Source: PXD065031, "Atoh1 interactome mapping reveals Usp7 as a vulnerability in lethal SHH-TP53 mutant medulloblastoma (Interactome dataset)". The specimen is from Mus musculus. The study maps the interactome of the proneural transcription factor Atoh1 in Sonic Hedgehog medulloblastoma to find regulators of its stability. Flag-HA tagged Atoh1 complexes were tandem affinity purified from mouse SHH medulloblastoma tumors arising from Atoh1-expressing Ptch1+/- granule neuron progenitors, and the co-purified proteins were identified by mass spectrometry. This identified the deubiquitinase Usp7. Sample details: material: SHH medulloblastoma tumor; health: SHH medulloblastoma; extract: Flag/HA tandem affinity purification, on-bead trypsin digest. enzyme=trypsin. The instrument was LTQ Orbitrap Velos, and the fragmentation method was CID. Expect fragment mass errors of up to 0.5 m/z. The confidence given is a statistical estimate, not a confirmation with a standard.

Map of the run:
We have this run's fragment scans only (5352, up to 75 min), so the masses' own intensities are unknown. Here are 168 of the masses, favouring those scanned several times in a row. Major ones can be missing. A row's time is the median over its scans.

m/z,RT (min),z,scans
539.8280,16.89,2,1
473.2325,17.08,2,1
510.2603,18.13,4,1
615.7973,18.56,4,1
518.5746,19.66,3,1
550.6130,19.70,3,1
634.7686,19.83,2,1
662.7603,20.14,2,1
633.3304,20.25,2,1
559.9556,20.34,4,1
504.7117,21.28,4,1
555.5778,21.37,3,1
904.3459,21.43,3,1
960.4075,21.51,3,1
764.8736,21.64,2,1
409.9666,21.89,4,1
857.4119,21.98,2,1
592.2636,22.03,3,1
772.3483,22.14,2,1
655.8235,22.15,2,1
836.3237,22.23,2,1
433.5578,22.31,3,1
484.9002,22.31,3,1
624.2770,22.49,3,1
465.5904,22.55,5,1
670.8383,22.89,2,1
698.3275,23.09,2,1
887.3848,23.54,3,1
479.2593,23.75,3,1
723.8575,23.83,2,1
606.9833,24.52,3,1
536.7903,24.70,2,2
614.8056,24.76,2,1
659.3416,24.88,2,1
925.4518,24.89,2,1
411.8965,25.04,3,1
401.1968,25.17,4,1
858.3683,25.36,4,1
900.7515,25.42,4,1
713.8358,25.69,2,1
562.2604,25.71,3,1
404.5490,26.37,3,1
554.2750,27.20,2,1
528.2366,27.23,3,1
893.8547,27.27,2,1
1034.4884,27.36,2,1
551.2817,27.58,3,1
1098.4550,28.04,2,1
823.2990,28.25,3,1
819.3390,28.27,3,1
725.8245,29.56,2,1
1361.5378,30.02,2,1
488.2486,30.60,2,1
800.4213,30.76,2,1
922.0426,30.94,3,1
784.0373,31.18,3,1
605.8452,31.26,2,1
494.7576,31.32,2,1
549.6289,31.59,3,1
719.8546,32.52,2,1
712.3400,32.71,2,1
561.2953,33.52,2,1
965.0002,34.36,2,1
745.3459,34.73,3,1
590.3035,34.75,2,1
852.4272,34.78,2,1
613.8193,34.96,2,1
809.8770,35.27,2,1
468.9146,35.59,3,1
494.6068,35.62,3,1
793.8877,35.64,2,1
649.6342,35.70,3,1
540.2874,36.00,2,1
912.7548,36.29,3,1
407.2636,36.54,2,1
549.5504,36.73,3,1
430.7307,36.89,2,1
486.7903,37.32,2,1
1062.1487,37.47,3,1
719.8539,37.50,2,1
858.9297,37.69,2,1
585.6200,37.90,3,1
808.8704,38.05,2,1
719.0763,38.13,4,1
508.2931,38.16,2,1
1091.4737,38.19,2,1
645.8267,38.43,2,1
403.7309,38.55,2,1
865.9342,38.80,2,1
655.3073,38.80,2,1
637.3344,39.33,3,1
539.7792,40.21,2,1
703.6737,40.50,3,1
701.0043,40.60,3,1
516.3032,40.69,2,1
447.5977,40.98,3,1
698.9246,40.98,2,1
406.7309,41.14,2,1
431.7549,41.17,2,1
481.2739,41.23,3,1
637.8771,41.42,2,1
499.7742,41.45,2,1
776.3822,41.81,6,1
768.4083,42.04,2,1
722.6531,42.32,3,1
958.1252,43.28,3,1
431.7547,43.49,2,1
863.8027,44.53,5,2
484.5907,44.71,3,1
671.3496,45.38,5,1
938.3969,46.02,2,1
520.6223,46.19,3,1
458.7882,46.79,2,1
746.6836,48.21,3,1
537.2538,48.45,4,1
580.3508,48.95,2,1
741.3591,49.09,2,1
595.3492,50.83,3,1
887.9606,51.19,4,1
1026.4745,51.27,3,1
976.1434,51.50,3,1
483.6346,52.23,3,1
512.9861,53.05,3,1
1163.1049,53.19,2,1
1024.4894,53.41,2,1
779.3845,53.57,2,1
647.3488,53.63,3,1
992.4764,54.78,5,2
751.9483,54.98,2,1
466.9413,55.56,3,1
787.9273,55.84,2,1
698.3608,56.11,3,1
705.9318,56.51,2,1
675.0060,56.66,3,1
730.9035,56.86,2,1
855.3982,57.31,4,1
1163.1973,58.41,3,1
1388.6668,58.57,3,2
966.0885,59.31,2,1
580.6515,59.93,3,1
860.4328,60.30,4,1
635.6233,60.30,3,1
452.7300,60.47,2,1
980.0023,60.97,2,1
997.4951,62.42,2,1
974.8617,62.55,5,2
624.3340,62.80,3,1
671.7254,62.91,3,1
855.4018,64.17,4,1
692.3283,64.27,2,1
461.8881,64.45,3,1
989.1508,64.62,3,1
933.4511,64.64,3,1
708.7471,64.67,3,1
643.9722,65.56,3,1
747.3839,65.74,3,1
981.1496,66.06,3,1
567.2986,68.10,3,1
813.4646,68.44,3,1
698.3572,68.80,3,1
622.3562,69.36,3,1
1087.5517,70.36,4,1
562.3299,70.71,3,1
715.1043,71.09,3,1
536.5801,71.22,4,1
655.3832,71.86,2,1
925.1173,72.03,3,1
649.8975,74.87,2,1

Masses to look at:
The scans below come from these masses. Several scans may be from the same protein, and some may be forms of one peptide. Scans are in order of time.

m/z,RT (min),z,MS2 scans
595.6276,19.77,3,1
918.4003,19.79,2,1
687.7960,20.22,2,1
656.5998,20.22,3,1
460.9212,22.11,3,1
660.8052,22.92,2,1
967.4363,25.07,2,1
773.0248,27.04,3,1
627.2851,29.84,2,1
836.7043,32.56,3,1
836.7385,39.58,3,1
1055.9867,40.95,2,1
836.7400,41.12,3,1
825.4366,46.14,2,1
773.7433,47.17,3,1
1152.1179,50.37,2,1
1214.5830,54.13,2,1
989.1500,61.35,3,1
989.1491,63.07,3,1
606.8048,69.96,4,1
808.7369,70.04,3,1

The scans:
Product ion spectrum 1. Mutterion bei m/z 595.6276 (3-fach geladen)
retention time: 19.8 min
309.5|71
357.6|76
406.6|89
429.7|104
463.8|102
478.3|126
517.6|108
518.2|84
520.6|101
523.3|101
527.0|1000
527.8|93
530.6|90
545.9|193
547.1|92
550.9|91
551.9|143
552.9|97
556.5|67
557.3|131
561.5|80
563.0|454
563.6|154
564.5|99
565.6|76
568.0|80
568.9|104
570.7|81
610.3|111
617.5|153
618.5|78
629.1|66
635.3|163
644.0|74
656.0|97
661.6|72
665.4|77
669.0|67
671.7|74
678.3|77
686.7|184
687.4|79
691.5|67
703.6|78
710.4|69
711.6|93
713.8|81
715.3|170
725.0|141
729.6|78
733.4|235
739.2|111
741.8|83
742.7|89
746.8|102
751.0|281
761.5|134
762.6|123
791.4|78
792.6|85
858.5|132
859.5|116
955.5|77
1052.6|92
Ions assigned: none
Match: unknown

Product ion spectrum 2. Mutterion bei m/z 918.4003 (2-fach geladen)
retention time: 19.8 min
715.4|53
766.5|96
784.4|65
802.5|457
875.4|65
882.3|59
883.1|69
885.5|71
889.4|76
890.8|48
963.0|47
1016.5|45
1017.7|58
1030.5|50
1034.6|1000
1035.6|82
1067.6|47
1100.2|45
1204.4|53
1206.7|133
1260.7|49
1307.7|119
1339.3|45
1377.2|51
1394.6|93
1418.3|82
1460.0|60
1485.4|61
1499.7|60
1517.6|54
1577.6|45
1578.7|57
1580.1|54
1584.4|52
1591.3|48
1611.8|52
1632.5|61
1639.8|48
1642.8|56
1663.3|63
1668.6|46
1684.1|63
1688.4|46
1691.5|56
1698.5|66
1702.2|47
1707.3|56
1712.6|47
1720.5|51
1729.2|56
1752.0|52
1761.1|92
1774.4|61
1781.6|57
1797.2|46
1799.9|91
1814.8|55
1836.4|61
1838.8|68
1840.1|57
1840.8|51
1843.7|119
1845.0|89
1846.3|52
Ions assigned: 1034.6 [y11] | 802.5 [b8] | 1206.7 [y13] | 1307.7 [y14] | 766.5 [y8] | 1394.6 [y15] | 1035.6 [y11 isotope] | 784.4 [b8-H2O] | 1499.7 [b16-H2O] | 1517.6 [b16] | 1016.5 [y11-H2O]
Match: SPQESTGDPGNSSSVSDGK [90%]
Protein: Zinc finger transcription factor Trps1 (Trps1, Q925H1)

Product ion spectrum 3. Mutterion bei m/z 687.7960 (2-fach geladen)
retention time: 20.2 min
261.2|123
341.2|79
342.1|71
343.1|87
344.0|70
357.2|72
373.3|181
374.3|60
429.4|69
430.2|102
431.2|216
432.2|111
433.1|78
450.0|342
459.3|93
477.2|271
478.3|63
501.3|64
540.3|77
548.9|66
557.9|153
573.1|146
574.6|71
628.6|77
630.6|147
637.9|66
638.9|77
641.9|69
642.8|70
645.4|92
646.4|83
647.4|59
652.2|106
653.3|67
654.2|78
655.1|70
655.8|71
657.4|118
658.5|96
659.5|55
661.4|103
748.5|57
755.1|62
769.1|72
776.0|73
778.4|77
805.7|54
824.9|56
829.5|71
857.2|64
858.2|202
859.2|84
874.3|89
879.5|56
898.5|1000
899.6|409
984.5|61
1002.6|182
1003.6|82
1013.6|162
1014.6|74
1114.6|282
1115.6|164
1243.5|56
Ions assigned: 898.5 [y8] | 899.6 [y8 isotope] | 450.0 [y8 2+] | 1114.6 [y10] | 477.2 [b4] | 1002.6 [b9] | 373.3 [y3] | 1115.6 [y10 isotope] | 1013.6 [y9] | 557.9 [y10 2+] | 261.2 [b2] | 459.3 [b4-H2O] | 874.3 [b8] | 1003.6 [b9 isotope] | 1014.6 [y9 isotope] | 501.3 [y4] | 478.3 [b4 isotope] | 984.5 [b9-H2O] | 374.3 [y3 isotope]
Match: METDPDGQQPEK [99%]
Protein: SWI/SNF complex subunit SMARCC1 (Smarcc1, P97496)

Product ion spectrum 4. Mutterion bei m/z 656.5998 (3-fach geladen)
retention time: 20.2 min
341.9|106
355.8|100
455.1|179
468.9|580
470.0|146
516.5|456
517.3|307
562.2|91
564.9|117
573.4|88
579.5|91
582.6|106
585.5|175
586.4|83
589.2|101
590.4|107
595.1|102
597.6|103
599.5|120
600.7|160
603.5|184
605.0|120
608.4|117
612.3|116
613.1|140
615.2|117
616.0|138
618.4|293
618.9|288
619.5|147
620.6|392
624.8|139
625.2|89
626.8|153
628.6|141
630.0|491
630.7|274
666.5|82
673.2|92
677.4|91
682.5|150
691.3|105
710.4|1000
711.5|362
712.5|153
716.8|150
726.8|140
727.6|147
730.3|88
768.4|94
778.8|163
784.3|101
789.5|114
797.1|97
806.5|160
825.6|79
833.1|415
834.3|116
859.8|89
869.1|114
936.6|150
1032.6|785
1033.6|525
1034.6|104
Ions assigned: 710.4 [b6] | 1032.6 [y8] | 468.9 [b8 2+] | 630.0 [y10 2+] | 516.5 [b4 or y8 2+] | 833.1 [b14 2+] | 711.5 [b6 isotope] | 806.5 [y6] | 936.6 [b8] | 682.5 [a6] | 789.5 [b7-H2O or y6-NH3] | 691.3 [y5] | 355.8 [b6 2+] | 768.4 [b13 2+] | 573.4 [b5]
Match: DREDGHPEPEDEEEER [99%]
Protein: HECT-type E3 ubiquitin transferase (Herc1, E9PZP8)

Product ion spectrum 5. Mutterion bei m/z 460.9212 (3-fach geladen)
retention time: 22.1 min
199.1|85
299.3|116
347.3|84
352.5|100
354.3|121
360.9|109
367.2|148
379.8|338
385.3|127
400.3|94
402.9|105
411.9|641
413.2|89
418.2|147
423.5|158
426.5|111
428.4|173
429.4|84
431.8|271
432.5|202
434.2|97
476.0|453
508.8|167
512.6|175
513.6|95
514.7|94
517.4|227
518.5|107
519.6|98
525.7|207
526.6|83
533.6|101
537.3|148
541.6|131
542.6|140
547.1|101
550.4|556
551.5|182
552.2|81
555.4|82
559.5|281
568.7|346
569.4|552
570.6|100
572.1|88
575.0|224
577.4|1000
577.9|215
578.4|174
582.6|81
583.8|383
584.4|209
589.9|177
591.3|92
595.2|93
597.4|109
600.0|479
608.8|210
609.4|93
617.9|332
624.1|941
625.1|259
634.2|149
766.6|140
Ions assigned: 411.9 [y8 2+] | 476.0 [y9 2+] | 568.7 [b11 2+ or y11 2+] | 379.8 [y11 3+] | 617.9 [b12 2+] | 525.7 [y10 2+] | 597.4 [y5] | 347.3 [y3]
Match: EDSVKPGAHLTVK [70%]
Protein: Heterogeneous nuclear ribonucleoprotein A3 (Hnrnpa3, Q8BG05), if the peptide is right

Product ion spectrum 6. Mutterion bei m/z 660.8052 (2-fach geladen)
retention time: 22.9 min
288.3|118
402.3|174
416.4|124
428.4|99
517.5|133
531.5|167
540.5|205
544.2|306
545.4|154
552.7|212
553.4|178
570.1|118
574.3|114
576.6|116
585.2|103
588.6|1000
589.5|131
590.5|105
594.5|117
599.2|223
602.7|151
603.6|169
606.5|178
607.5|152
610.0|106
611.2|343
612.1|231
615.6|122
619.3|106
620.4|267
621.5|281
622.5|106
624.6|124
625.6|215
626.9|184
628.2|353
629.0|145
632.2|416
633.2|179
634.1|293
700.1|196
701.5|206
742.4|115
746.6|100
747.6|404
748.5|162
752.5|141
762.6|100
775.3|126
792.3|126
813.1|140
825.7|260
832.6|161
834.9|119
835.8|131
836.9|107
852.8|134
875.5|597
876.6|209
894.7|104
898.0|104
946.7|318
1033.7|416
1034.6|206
Ions assigned: 875.5 [y8] | 632.2 [y6] | 1033.7 [y10] | 747.6 [y7] | 946.7 [y9] | 876.6 [y8 isotope] | 1034.6 [y10 isotope] | 633.2 [y6 isotope] | 603.6 [y12 2+] | 748.5 [y7 isotope] | 416.4 [y4] | 288.3 [b3 or y2] | 428.4 [b5-H2O]
Match: DTASAQDSEGALR [99%]
Protein: Histone-lysine N-methyltransferase 2D (Kmt2d, Q6PDK2)

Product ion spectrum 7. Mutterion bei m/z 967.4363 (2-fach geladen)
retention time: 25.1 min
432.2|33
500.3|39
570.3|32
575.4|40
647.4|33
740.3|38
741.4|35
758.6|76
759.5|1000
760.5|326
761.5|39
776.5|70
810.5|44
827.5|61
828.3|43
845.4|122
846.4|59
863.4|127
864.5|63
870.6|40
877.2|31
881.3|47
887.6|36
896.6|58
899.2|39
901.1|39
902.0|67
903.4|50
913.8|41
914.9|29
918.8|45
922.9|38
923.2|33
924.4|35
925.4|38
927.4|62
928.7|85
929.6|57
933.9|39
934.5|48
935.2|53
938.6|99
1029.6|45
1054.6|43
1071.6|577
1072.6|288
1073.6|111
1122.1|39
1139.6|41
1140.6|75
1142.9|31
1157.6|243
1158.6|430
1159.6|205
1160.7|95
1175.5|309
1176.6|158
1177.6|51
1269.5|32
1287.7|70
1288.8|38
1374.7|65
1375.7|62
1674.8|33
Ions assigned: 759.5 [y7] | 1071.6 [y10] | 1158.6 [y11] | 760.5 [y7 isotope] | 1175.5 [b12] | 1072.6 [y10 isotope] | 1157.6 [b12-H2O] | 1159.6 [y11 isotope] | 1176.6 [b12 isotope] | 863.4 [b9] | 845.4 [b9-H2O] | 1140.6 [y11-H2O] | 1287.7 [y12] | 1374.7 [y13] | 864.5 [b9 isotope] | 1375.7 [y13 isotope] | 896.6 [y17 2+] | 1029.6 [b11-H2O] | 1054.6 [y10-NH3] | 870.6 [y8-NH3] | 575.4 [y5] | 1288.8 [y12 isotope] | 887.6 [y8] | 1674.8 [b17] | 432.2 [b5] | 647.4 [b7]
Match: AADSSQSESPSQPSEADIK [99%]
Protein: Nuclear factor 1 A-type (Nfia, Q02780)

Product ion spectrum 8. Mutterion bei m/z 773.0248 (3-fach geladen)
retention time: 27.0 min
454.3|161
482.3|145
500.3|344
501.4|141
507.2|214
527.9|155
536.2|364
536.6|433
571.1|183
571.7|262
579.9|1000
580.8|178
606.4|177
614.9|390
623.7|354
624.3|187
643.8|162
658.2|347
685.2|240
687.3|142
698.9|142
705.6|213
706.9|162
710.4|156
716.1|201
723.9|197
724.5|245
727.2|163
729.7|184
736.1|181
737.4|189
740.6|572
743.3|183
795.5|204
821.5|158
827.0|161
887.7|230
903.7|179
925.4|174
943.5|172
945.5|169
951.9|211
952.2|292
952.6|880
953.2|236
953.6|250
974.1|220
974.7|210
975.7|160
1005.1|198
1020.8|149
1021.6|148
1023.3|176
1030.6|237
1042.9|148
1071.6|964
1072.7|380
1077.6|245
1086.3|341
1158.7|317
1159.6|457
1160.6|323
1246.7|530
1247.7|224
Compared with scan 7, the neutral mass is about 383.19 Da heavier. Recurring here: scan 7's y10 and y11. Moved by the same mass: scan 7's b7 to 1030.6 (b10 here), b9 to 1246.7 (b12 here).
Ions assigned: 579.9 [y11 2+] | 1071.6 [y10] | 1246.7 [b12] | 1159.6 [b11] | 536.6 [y10 2+] | 614.9 [b12-H2O 2+] | 1072.7 [y10 isotope] | 623.7 [b12 2+] | 1086.3 [b21 2+] | 1160.6 [b11 isotope] | 1158.7 [y11] | 1030.6 [b10] | 1247.7 [b12 isotope] | 974.7 [y9] | 795.5 [y15 2+] | 716.1 [b14 2+] | 943.5 [b9] | 706.9 [b14-H2O 2+] | 975.7 [y9 isotope] | 710.4 [b7-H2O]
Match: FVHAADSSQSESPSQPSEADIK [90%]
Protein: Nuclear factor 1 A-type (Nfia, Q02780)

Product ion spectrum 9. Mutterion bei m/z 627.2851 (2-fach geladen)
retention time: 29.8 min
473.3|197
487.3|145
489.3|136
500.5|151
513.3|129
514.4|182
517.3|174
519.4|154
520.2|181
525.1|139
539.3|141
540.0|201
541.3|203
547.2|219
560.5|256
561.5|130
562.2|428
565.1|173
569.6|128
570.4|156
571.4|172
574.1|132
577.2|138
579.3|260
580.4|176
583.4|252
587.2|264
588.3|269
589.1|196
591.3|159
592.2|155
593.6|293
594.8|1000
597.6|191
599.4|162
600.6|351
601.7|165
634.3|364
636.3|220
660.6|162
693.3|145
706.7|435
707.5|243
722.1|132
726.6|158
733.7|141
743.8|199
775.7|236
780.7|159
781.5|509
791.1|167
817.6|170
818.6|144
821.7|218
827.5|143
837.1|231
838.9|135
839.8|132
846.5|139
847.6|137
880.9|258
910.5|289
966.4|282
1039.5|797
Ions assigned: 1039.5 [y8] | 781.5 [y6] | 634.3 [y5] | 910.5 [y7] | 547.2 [y4] | 473.3 [b4]
Match: TLEEFSNEER [99%]
Protein: HECT-type E3 ubiquitin transferase (Herc1, E9PZP8)

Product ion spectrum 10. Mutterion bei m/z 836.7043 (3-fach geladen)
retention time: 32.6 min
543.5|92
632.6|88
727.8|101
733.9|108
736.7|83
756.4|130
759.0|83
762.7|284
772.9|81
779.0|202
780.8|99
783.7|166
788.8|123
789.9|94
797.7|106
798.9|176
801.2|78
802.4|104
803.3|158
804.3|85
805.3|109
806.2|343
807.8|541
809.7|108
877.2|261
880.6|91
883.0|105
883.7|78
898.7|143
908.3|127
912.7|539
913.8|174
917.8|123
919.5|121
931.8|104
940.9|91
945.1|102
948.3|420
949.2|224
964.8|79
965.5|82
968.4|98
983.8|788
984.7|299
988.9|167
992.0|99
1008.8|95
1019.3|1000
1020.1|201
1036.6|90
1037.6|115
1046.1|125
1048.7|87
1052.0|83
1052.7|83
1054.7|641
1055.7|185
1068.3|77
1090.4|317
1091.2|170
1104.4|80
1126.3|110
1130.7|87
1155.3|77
Ions assigned: 1019.3 [y21 2+] | 983.8 [y20 2+] | 1054.7 [y22 2+] | 912.7 [y18 2+] | 948.3 [y19 2+] | 806.2 [y15 2+ or y6] | 1090.4 [y23 2+] | 877.2 [y17 2+] | 756.4 [b11] | 919.5 [y7]
Match: GGGSAAAAAAAAASGGSSDNSIEHSDYR [90%]
Protein: Pre-B-cell leukemia transcription factor 3 (Pbx3, O35317)

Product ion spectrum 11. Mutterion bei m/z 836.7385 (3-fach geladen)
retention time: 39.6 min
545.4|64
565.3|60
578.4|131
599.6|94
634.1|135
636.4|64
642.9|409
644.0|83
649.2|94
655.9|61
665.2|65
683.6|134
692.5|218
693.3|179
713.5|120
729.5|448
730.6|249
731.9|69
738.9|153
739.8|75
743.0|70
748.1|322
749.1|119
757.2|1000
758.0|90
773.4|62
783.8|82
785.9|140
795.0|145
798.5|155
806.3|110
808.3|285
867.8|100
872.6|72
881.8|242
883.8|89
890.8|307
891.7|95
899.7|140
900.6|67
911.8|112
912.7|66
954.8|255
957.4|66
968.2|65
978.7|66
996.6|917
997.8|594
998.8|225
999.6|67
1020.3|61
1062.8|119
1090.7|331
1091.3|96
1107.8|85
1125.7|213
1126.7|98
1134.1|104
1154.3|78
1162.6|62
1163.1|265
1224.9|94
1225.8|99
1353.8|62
Ions assigned: 757.2 [b15 2+] | 996.6 [y10] | 997.8 [y10 isotope] | 729.5 [y7] | 642.9 [b13 2+] | 1090.7 [y21 2+] | 748.1 [b15-H2O 2+] | 890.8 [b18 2+] | 954.8 [y18 2+] | 730.6 [y7 isotope] | 692.5 [b14 2+] | 1125.7 [y11] | 899.7 [y9] | 578.4 [b12 2+] | 1134.1 [y22 2+] | 867.8 [y16 2+] | 1126.7 [y11 isotope] | 1224.9 [y12] | 900.6 [y9 isotope] | 978.7 [y10-H2O] | 545.4 [y5] | 1353.8 [y13] | 1162.6 [y23 2+]
Match: SPGSGSQSSGWHEVEPGLPSPSTLK [99%]
Protein: Nuclear factor 1 A-type (Nfia, Q02780)

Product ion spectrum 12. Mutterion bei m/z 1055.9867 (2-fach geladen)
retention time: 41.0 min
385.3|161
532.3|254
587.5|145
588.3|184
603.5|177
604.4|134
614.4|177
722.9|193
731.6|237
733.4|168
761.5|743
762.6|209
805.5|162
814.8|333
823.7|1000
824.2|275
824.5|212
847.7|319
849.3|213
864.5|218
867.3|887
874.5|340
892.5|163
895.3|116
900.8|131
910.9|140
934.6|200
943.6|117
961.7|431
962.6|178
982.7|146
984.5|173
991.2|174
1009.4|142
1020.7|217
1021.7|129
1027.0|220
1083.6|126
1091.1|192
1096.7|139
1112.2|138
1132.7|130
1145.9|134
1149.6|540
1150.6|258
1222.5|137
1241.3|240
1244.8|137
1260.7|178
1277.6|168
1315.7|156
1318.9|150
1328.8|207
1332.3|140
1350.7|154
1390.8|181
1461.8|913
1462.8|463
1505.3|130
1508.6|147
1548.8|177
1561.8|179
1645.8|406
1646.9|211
Ions assigned: 823.7 [y16 2+] | 1461.8 [y14] | 867.3 [y17 2+] | 761.5 [y7] | 1149.6 [y11] | 1462.8 [y14 isotope] | 961.7 [y9] | 1645.8 [y16] | 874.5 [y8] | 532.3 [y4] | 731.6 [y14 2+] | 1646.9 [y16 isotope] | 762.6 [y7 isotope] | 1561.8 [b17-H2O] | 603.5 [y5] | 1548.8 [y15] | 1277.6 [y12] | 385.3 [y3] | 1350.7 [b14] | 1132.7 [b12-H2O or y11-NH3] | 943.6 [y9-H2O]
Match: SGFSSPSPSQTSSLGTAFTQH [99%]
Protein: Nuclear factor 1 A-type (Nfia, Q02780)

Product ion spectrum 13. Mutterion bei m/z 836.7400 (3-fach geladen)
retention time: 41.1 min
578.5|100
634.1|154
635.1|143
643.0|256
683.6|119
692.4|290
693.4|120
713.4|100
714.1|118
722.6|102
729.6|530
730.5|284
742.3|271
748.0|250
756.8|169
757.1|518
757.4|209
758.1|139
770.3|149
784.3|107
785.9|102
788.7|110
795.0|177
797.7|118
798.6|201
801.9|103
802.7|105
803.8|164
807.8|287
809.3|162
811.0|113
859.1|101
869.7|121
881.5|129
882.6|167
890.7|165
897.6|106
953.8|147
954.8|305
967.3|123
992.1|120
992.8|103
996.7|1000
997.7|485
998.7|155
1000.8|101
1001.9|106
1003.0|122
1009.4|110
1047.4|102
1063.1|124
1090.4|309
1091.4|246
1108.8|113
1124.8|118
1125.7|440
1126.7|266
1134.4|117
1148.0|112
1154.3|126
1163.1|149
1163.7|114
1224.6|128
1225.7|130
Same precursor as scan 11, but 2 min later. The peaks in common include scan 11's b18 2+, y7, y10, y11, y12, y18 2+, y21 2+ and y22 2+.
Ions assigned: 996.7 [y10] | 729.6 [y7] | 757.1 [b15 2+] | 997.7 [y10 isotope] | 1125.7 [y11] | 1090.4 [y21 2+] | 954.8 [y18 2+] | 692.4 [b14 2+] | 730.5 [y7 isotope] | 1126.7 [y11 isotope] | 643.0 [b13 2+] | 890.7 [b18 2+] | 881.5 [y9-H2O or b18-H2O 2+] | 1224.6 [y12] | 1134.4 [y22 2+] | 578.5 [b12 2+]
Match: SPGSGSQSSGWHEVEPGLPSPSTLK [90%]
Protein: Nuclear factor 1 A-type (Nfia, Q02780)

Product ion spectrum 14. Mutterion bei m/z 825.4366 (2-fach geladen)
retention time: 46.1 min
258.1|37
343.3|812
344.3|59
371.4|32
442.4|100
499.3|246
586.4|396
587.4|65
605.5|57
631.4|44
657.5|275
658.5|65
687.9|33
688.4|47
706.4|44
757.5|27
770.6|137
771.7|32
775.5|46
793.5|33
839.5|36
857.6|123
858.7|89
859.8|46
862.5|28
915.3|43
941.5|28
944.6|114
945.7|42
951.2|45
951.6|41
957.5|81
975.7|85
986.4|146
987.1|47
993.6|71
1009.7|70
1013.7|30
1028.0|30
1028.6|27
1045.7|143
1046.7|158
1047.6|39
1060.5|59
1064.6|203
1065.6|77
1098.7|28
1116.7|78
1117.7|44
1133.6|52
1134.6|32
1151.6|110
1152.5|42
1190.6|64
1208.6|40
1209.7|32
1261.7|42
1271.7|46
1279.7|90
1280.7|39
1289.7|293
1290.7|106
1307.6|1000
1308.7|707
Ions assigned: 1307.6 [y10] | 343.3 [b3] | 1308.7 [y10 isotope] | 1289.7 [y10-H2O] | 1290.7 [y10-H2O isotope] | 442.4 [b4] | 1279.7 [b10] | 1116.7 [b9] | 1190.6 [y9-H2O] | 631.4 [y5] | 1117.7 [b9 isotope] | 1261.7 [b10-H2O] | 1208.6 [y9] | 1280.7 [b10 isotope] | 839.5 [b7-NH3] | 1209.7 [y9 isotope] | 371.4 [y3] | 1098.7 [b9-H2O]
Match: TLQVEERYPYPVR [50%]
Protein: Coiled-coil domain-containing protein 80 (Ccdc80, Q8R2G6), if the peptide is right

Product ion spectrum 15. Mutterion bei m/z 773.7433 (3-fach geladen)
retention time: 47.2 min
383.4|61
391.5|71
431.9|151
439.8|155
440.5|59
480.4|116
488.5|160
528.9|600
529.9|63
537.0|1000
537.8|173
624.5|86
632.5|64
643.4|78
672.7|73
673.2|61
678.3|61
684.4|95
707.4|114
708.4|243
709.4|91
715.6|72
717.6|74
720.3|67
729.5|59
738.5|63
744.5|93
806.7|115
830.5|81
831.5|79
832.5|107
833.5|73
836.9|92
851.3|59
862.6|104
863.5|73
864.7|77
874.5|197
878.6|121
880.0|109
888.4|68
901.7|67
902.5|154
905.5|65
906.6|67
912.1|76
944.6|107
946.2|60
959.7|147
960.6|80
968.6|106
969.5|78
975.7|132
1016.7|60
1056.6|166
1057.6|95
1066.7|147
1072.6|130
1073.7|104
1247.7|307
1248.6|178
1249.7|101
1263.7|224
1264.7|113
Ions assigned: 537.0 [y10 2+] | 1247.7 [b11] | 708.4 [b6] | 1248.6 [b11 isotope] | 488.5 [y9 2+] | 439.8 [y8 2+] | 975.7 [y9 or a9] | 1072.6 [y10] | 878.6 [y8] | 806.7 [y15 2+] | 707.4 [y13 2+] | 1073.7 [y10 isotope] | 684.4 [y6] | 709.4 [b6 isotope] | 624.5 [b11 2+] | 906.6 [b8]
Match: VHNPFLPTPMLPPPPPPPM[+15.9949]AR [85%]
Protein: Nuclear factor 1 A-type (Nfia, Q02780)

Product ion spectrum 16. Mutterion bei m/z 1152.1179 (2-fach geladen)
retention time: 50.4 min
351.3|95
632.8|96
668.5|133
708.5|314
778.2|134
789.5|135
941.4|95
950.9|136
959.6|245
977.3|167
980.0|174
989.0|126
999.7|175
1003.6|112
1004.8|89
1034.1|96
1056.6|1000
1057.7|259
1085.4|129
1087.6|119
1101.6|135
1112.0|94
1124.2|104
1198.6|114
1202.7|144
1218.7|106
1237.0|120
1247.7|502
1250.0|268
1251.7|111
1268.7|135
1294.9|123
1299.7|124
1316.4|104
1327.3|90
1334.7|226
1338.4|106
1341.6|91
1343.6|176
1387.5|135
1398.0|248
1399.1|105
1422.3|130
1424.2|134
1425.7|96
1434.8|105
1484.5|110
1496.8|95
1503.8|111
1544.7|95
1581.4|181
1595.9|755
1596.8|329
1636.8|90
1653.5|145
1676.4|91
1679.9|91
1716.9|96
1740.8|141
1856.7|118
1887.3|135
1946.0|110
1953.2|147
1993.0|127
Compared with scan 15, the neutral mass is about 15.99 Da lighter. Shared peaks include scan 15's b6 and b11. Moved by the same mass: scan 15's y6 to 668.5, y10 to 1056.6.
Ions assigned: 1056.6 [y10] | 1595.9 [y15] | 1247.7 [b11] | 1596.8 [y15 isotope] | 708.5 [b6] | 1057.7 [y10 isotope] | 959.6 [y9] | 977.3 [y18 2+] | 1953.2 [y18] | 789.5 [y15-H2O 2+] | 668.5 [y6] | 1003.6 [b9] | 1034.1 [y19 2+] | 351.3 [b3]
Match: VHNPFLPTPMLPPPPPPPMAR [90%]
Protein: Nuclear factor 1 A-type (Nfia, Q02780)

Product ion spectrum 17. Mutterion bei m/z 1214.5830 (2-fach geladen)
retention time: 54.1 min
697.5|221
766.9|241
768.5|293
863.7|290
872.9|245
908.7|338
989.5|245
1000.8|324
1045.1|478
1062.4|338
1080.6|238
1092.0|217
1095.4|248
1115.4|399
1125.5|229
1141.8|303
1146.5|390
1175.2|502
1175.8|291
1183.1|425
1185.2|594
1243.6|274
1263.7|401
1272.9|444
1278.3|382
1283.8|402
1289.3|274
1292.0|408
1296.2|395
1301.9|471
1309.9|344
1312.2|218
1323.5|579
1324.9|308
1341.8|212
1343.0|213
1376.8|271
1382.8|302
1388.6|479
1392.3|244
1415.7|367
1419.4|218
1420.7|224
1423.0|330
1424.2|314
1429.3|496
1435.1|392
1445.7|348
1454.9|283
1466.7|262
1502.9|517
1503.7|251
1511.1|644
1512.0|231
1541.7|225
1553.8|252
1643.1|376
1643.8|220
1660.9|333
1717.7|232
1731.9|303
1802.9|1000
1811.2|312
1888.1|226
Ions assigned: 1802.9 [y18] | 1502.9 [y14] | 1445.7 [y13] | 1660.9 [y16] | 1731.9 [y17] | 768.5 [b8] | 1503.7 [y14 isotope] | 1080.6 [b12] | 1541.7 [b16] | 697.5 [b7] | 1643.8 [y16-NH3] | 1341.8 [b14]
Match: VSQTPIAAGTGPNFSLSDLESSSY [85%]
Protein: Nuclear factor 1 A-type (Nfia, Q02780)

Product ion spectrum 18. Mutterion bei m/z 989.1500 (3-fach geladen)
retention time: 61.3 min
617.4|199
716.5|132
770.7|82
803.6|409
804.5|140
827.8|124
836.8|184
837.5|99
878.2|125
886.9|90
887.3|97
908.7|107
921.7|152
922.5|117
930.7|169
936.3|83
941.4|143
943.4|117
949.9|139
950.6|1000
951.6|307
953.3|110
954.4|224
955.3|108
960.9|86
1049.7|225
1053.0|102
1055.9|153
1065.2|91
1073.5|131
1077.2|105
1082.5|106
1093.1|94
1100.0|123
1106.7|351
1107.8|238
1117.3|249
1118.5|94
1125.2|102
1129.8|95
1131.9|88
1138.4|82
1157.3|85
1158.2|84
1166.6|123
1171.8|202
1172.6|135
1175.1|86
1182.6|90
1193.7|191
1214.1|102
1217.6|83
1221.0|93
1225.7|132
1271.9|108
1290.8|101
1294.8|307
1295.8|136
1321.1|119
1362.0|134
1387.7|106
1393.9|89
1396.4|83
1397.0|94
Ions assigned: 950.6 [y8] | 803.6 [y7] | 1106.7 [y10] | 951.6 [y8 isotope] | 1294.8 [y12] | 1107.8 [y10 isotope] | 1049.7 [y9] | 617.4 [y5] | 1193.7 [y11] | 930.7 [b17 2+] | 804.5 [y7 isotope] | 1295.8 [y12 isotope] | 1362.0 [y25 2+] | 716.5 [y6] | 1225.7 [b23 2+] | 886.9 [b16 2+] | 1393.9 [y13] | 1175.1 [b22 2+] | 936.3 [y17 2+] | 1396.4 [b26 2+]
Match: DQPENGHLGFQDSFVTSGVFSVTELVR [99%]
Protein: Nuclear factor 1 A-type (Nfia, Q02780)

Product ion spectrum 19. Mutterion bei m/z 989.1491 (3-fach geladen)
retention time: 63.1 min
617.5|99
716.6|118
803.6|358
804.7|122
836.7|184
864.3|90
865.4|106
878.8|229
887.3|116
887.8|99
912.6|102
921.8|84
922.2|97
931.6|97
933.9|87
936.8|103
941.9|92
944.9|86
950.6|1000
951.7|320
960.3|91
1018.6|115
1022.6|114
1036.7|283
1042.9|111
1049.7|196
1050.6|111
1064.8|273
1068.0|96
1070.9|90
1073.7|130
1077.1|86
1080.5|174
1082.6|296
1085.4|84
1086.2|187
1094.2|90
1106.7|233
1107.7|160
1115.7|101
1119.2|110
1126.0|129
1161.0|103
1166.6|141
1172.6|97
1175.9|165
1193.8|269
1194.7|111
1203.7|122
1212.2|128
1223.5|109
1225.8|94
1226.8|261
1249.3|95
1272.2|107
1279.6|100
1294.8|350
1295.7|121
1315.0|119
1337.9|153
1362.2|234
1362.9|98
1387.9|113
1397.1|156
Same precursor as scan 18, but 2 min later. Recurring here: that scan's y5, y6, y7, y8, y9, y10, y11 and y12.
Ions assigned: 950.6 [y8] | 803.6 [y7] | 1294.8 [y12] | 951.7 [y8 isotope] | 1193.8 [y11] | 1106.7 [y10] | 1049.7 [y9] | 836.7 [b15 2+] | 1107.7 [y10 isotope] | 804.7 [y7 isotope] | 1295.7 [y12 isotope] | 716.6 [y6] | 887.3 [b16 2+] | 1194.7 [y11 isotope] | 1050.6 [y9 isotope] | 617.5 [y5] | 1225.8 [b23 2+]
Match: DQPENGHLGFQDSFVTSGVFSVTELVR [90%]
Protein: Nuclear factor 1 A-type (Nfia, Q02780)

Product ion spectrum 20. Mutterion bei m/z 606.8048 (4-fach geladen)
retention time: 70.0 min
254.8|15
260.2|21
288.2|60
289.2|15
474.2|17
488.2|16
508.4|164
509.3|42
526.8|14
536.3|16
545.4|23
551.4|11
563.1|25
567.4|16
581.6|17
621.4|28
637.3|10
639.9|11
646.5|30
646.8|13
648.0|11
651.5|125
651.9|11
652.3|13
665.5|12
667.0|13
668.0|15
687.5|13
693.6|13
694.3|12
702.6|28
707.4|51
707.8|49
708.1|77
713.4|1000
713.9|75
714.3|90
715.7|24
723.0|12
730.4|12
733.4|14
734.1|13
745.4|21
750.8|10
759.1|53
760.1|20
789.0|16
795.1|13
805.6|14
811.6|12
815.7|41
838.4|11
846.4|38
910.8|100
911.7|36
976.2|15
Ions assigned: 713.4 [y17 3+] | 508.4 [y4] | 651.5 [y16 3+] | 910.8 [y15 2+] | 288.2 [b2] | 509.3 [y4 isotope] | 646.5 [y11 2+] | 621.4 [y5] | 260.2 [a2]
Match: TWWMDEFHPFIEALLPHVR [99%]
Protein: Nuclear factor 1 A-type (Nfia, Q02780)

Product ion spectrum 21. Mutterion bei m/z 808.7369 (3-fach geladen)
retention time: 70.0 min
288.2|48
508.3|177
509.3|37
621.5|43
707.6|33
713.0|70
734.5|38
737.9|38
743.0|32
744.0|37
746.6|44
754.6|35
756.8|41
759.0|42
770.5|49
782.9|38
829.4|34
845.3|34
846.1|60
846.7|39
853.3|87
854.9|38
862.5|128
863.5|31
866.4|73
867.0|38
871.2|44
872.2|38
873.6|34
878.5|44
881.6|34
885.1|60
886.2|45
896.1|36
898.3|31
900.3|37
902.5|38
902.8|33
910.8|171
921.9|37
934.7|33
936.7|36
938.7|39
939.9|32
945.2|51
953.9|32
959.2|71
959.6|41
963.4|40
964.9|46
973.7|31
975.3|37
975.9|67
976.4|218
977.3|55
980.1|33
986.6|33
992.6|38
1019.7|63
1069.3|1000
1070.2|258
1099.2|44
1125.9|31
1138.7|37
The same neutral mass as scan 20, at another charge and at about the same time. The peaks in common include scan 20's b2, y4, y5 and y15 2+.
Ions assigned: 1069.3 [y17 2+] | 976.4 [y16 2+] | 508.3 [y4] | 910.8 [y15 2+] | 853.3 [y14 2+] | 288.2 [b2] | 621.5 [y5] | 734.5 [y6] | 509.3 [y4 isotope] | 934.7 [y8]
Match: TWWMDEFHPFIEALLPHVR [98%]
Protein: Nuclear factor 1 A-type (Nfia, Q02780)

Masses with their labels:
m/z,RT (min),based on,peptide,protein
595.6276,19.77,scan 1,unknown,-
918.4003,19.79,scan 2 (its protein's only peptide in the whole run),SPQESTGDPGNSSSVSDGK,Trps1 (rests on one peptide)
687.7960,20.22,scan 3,METDPDGQQPEK,Smarcc1
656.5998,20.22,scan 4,DREDGHPEPEDEEEER,Herc1
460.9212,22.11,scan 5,EDSVKPGAHLTVK (uncertain),"Hnrnpa3, if the peptide is right"
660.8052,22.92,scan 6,DTASAQDSEGALR,Kmt2d
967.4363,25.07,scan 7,AADSSQSESPSQPSEADIK,Nfia
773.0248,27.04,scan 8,FVHAADSSQSESPSQPSEADIK,Nfia
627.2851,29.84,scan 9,TLEEFSNEER,Herc1
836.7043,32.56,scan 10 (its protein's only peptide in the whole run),GGGSAAAAAAAAASGGSSDNSIEHSDYR,Pbx3 (rests on one peptide)
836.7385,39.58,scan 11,SPGSGSQSSGWHEVEPGLPSPSTLK,Nfia
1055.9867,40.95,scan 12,SGFSSPSPSQTSSLGTAFTQH,Nfia
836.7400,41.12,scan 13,SPGSGSQSSGWHEVEPGLPSPSTLK,Nfia
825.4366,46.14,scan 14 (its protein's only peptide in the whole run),TLQVEERYPYPVR (only a guess),"Ccdc80, if the peptide is right (rests on one peptide)"
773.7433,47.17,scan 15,VHNPFLPTPMLPPPPPPPM[+15.9949]AR,Nfia
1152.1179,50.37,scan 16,VHNPFLPTPMLPPPPPPPMAR,Nfia
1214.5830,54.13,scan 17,VSQTPIAAGTGPNFSLSDLESSSY,Nfia
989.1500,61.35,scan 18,DQPENGHLGFQDSFVTSGVFSVTELVR,Nfia
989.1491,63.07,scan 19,DQPENGHLGFQDSFVTSGVFSVTELVR,Nfia
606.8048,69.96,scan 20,TWWMDEFHPFIEALLPHVR,Nfia
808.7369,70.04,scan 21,TWWMDEFHPFIEALLPHVR,Nfia

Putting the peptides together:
- Scans 4 and 9: 2 peptides of HECT-type E3 ubiquitin transferase (Herc1, E9PZP8). These scans cover residues 1360-1375 and 4758-4767 of its 4859 residues.
- Scans 7, 8, 11, 12, 13, 15, 16, 17, 18, 19, 20 and 21: 8 peptides of Nuclear factor 1 A-type (Nfia, Q02780). These scans cover residues 29-47, 205-277, 323-347, 352-372 and 450-470 of its 532 residues.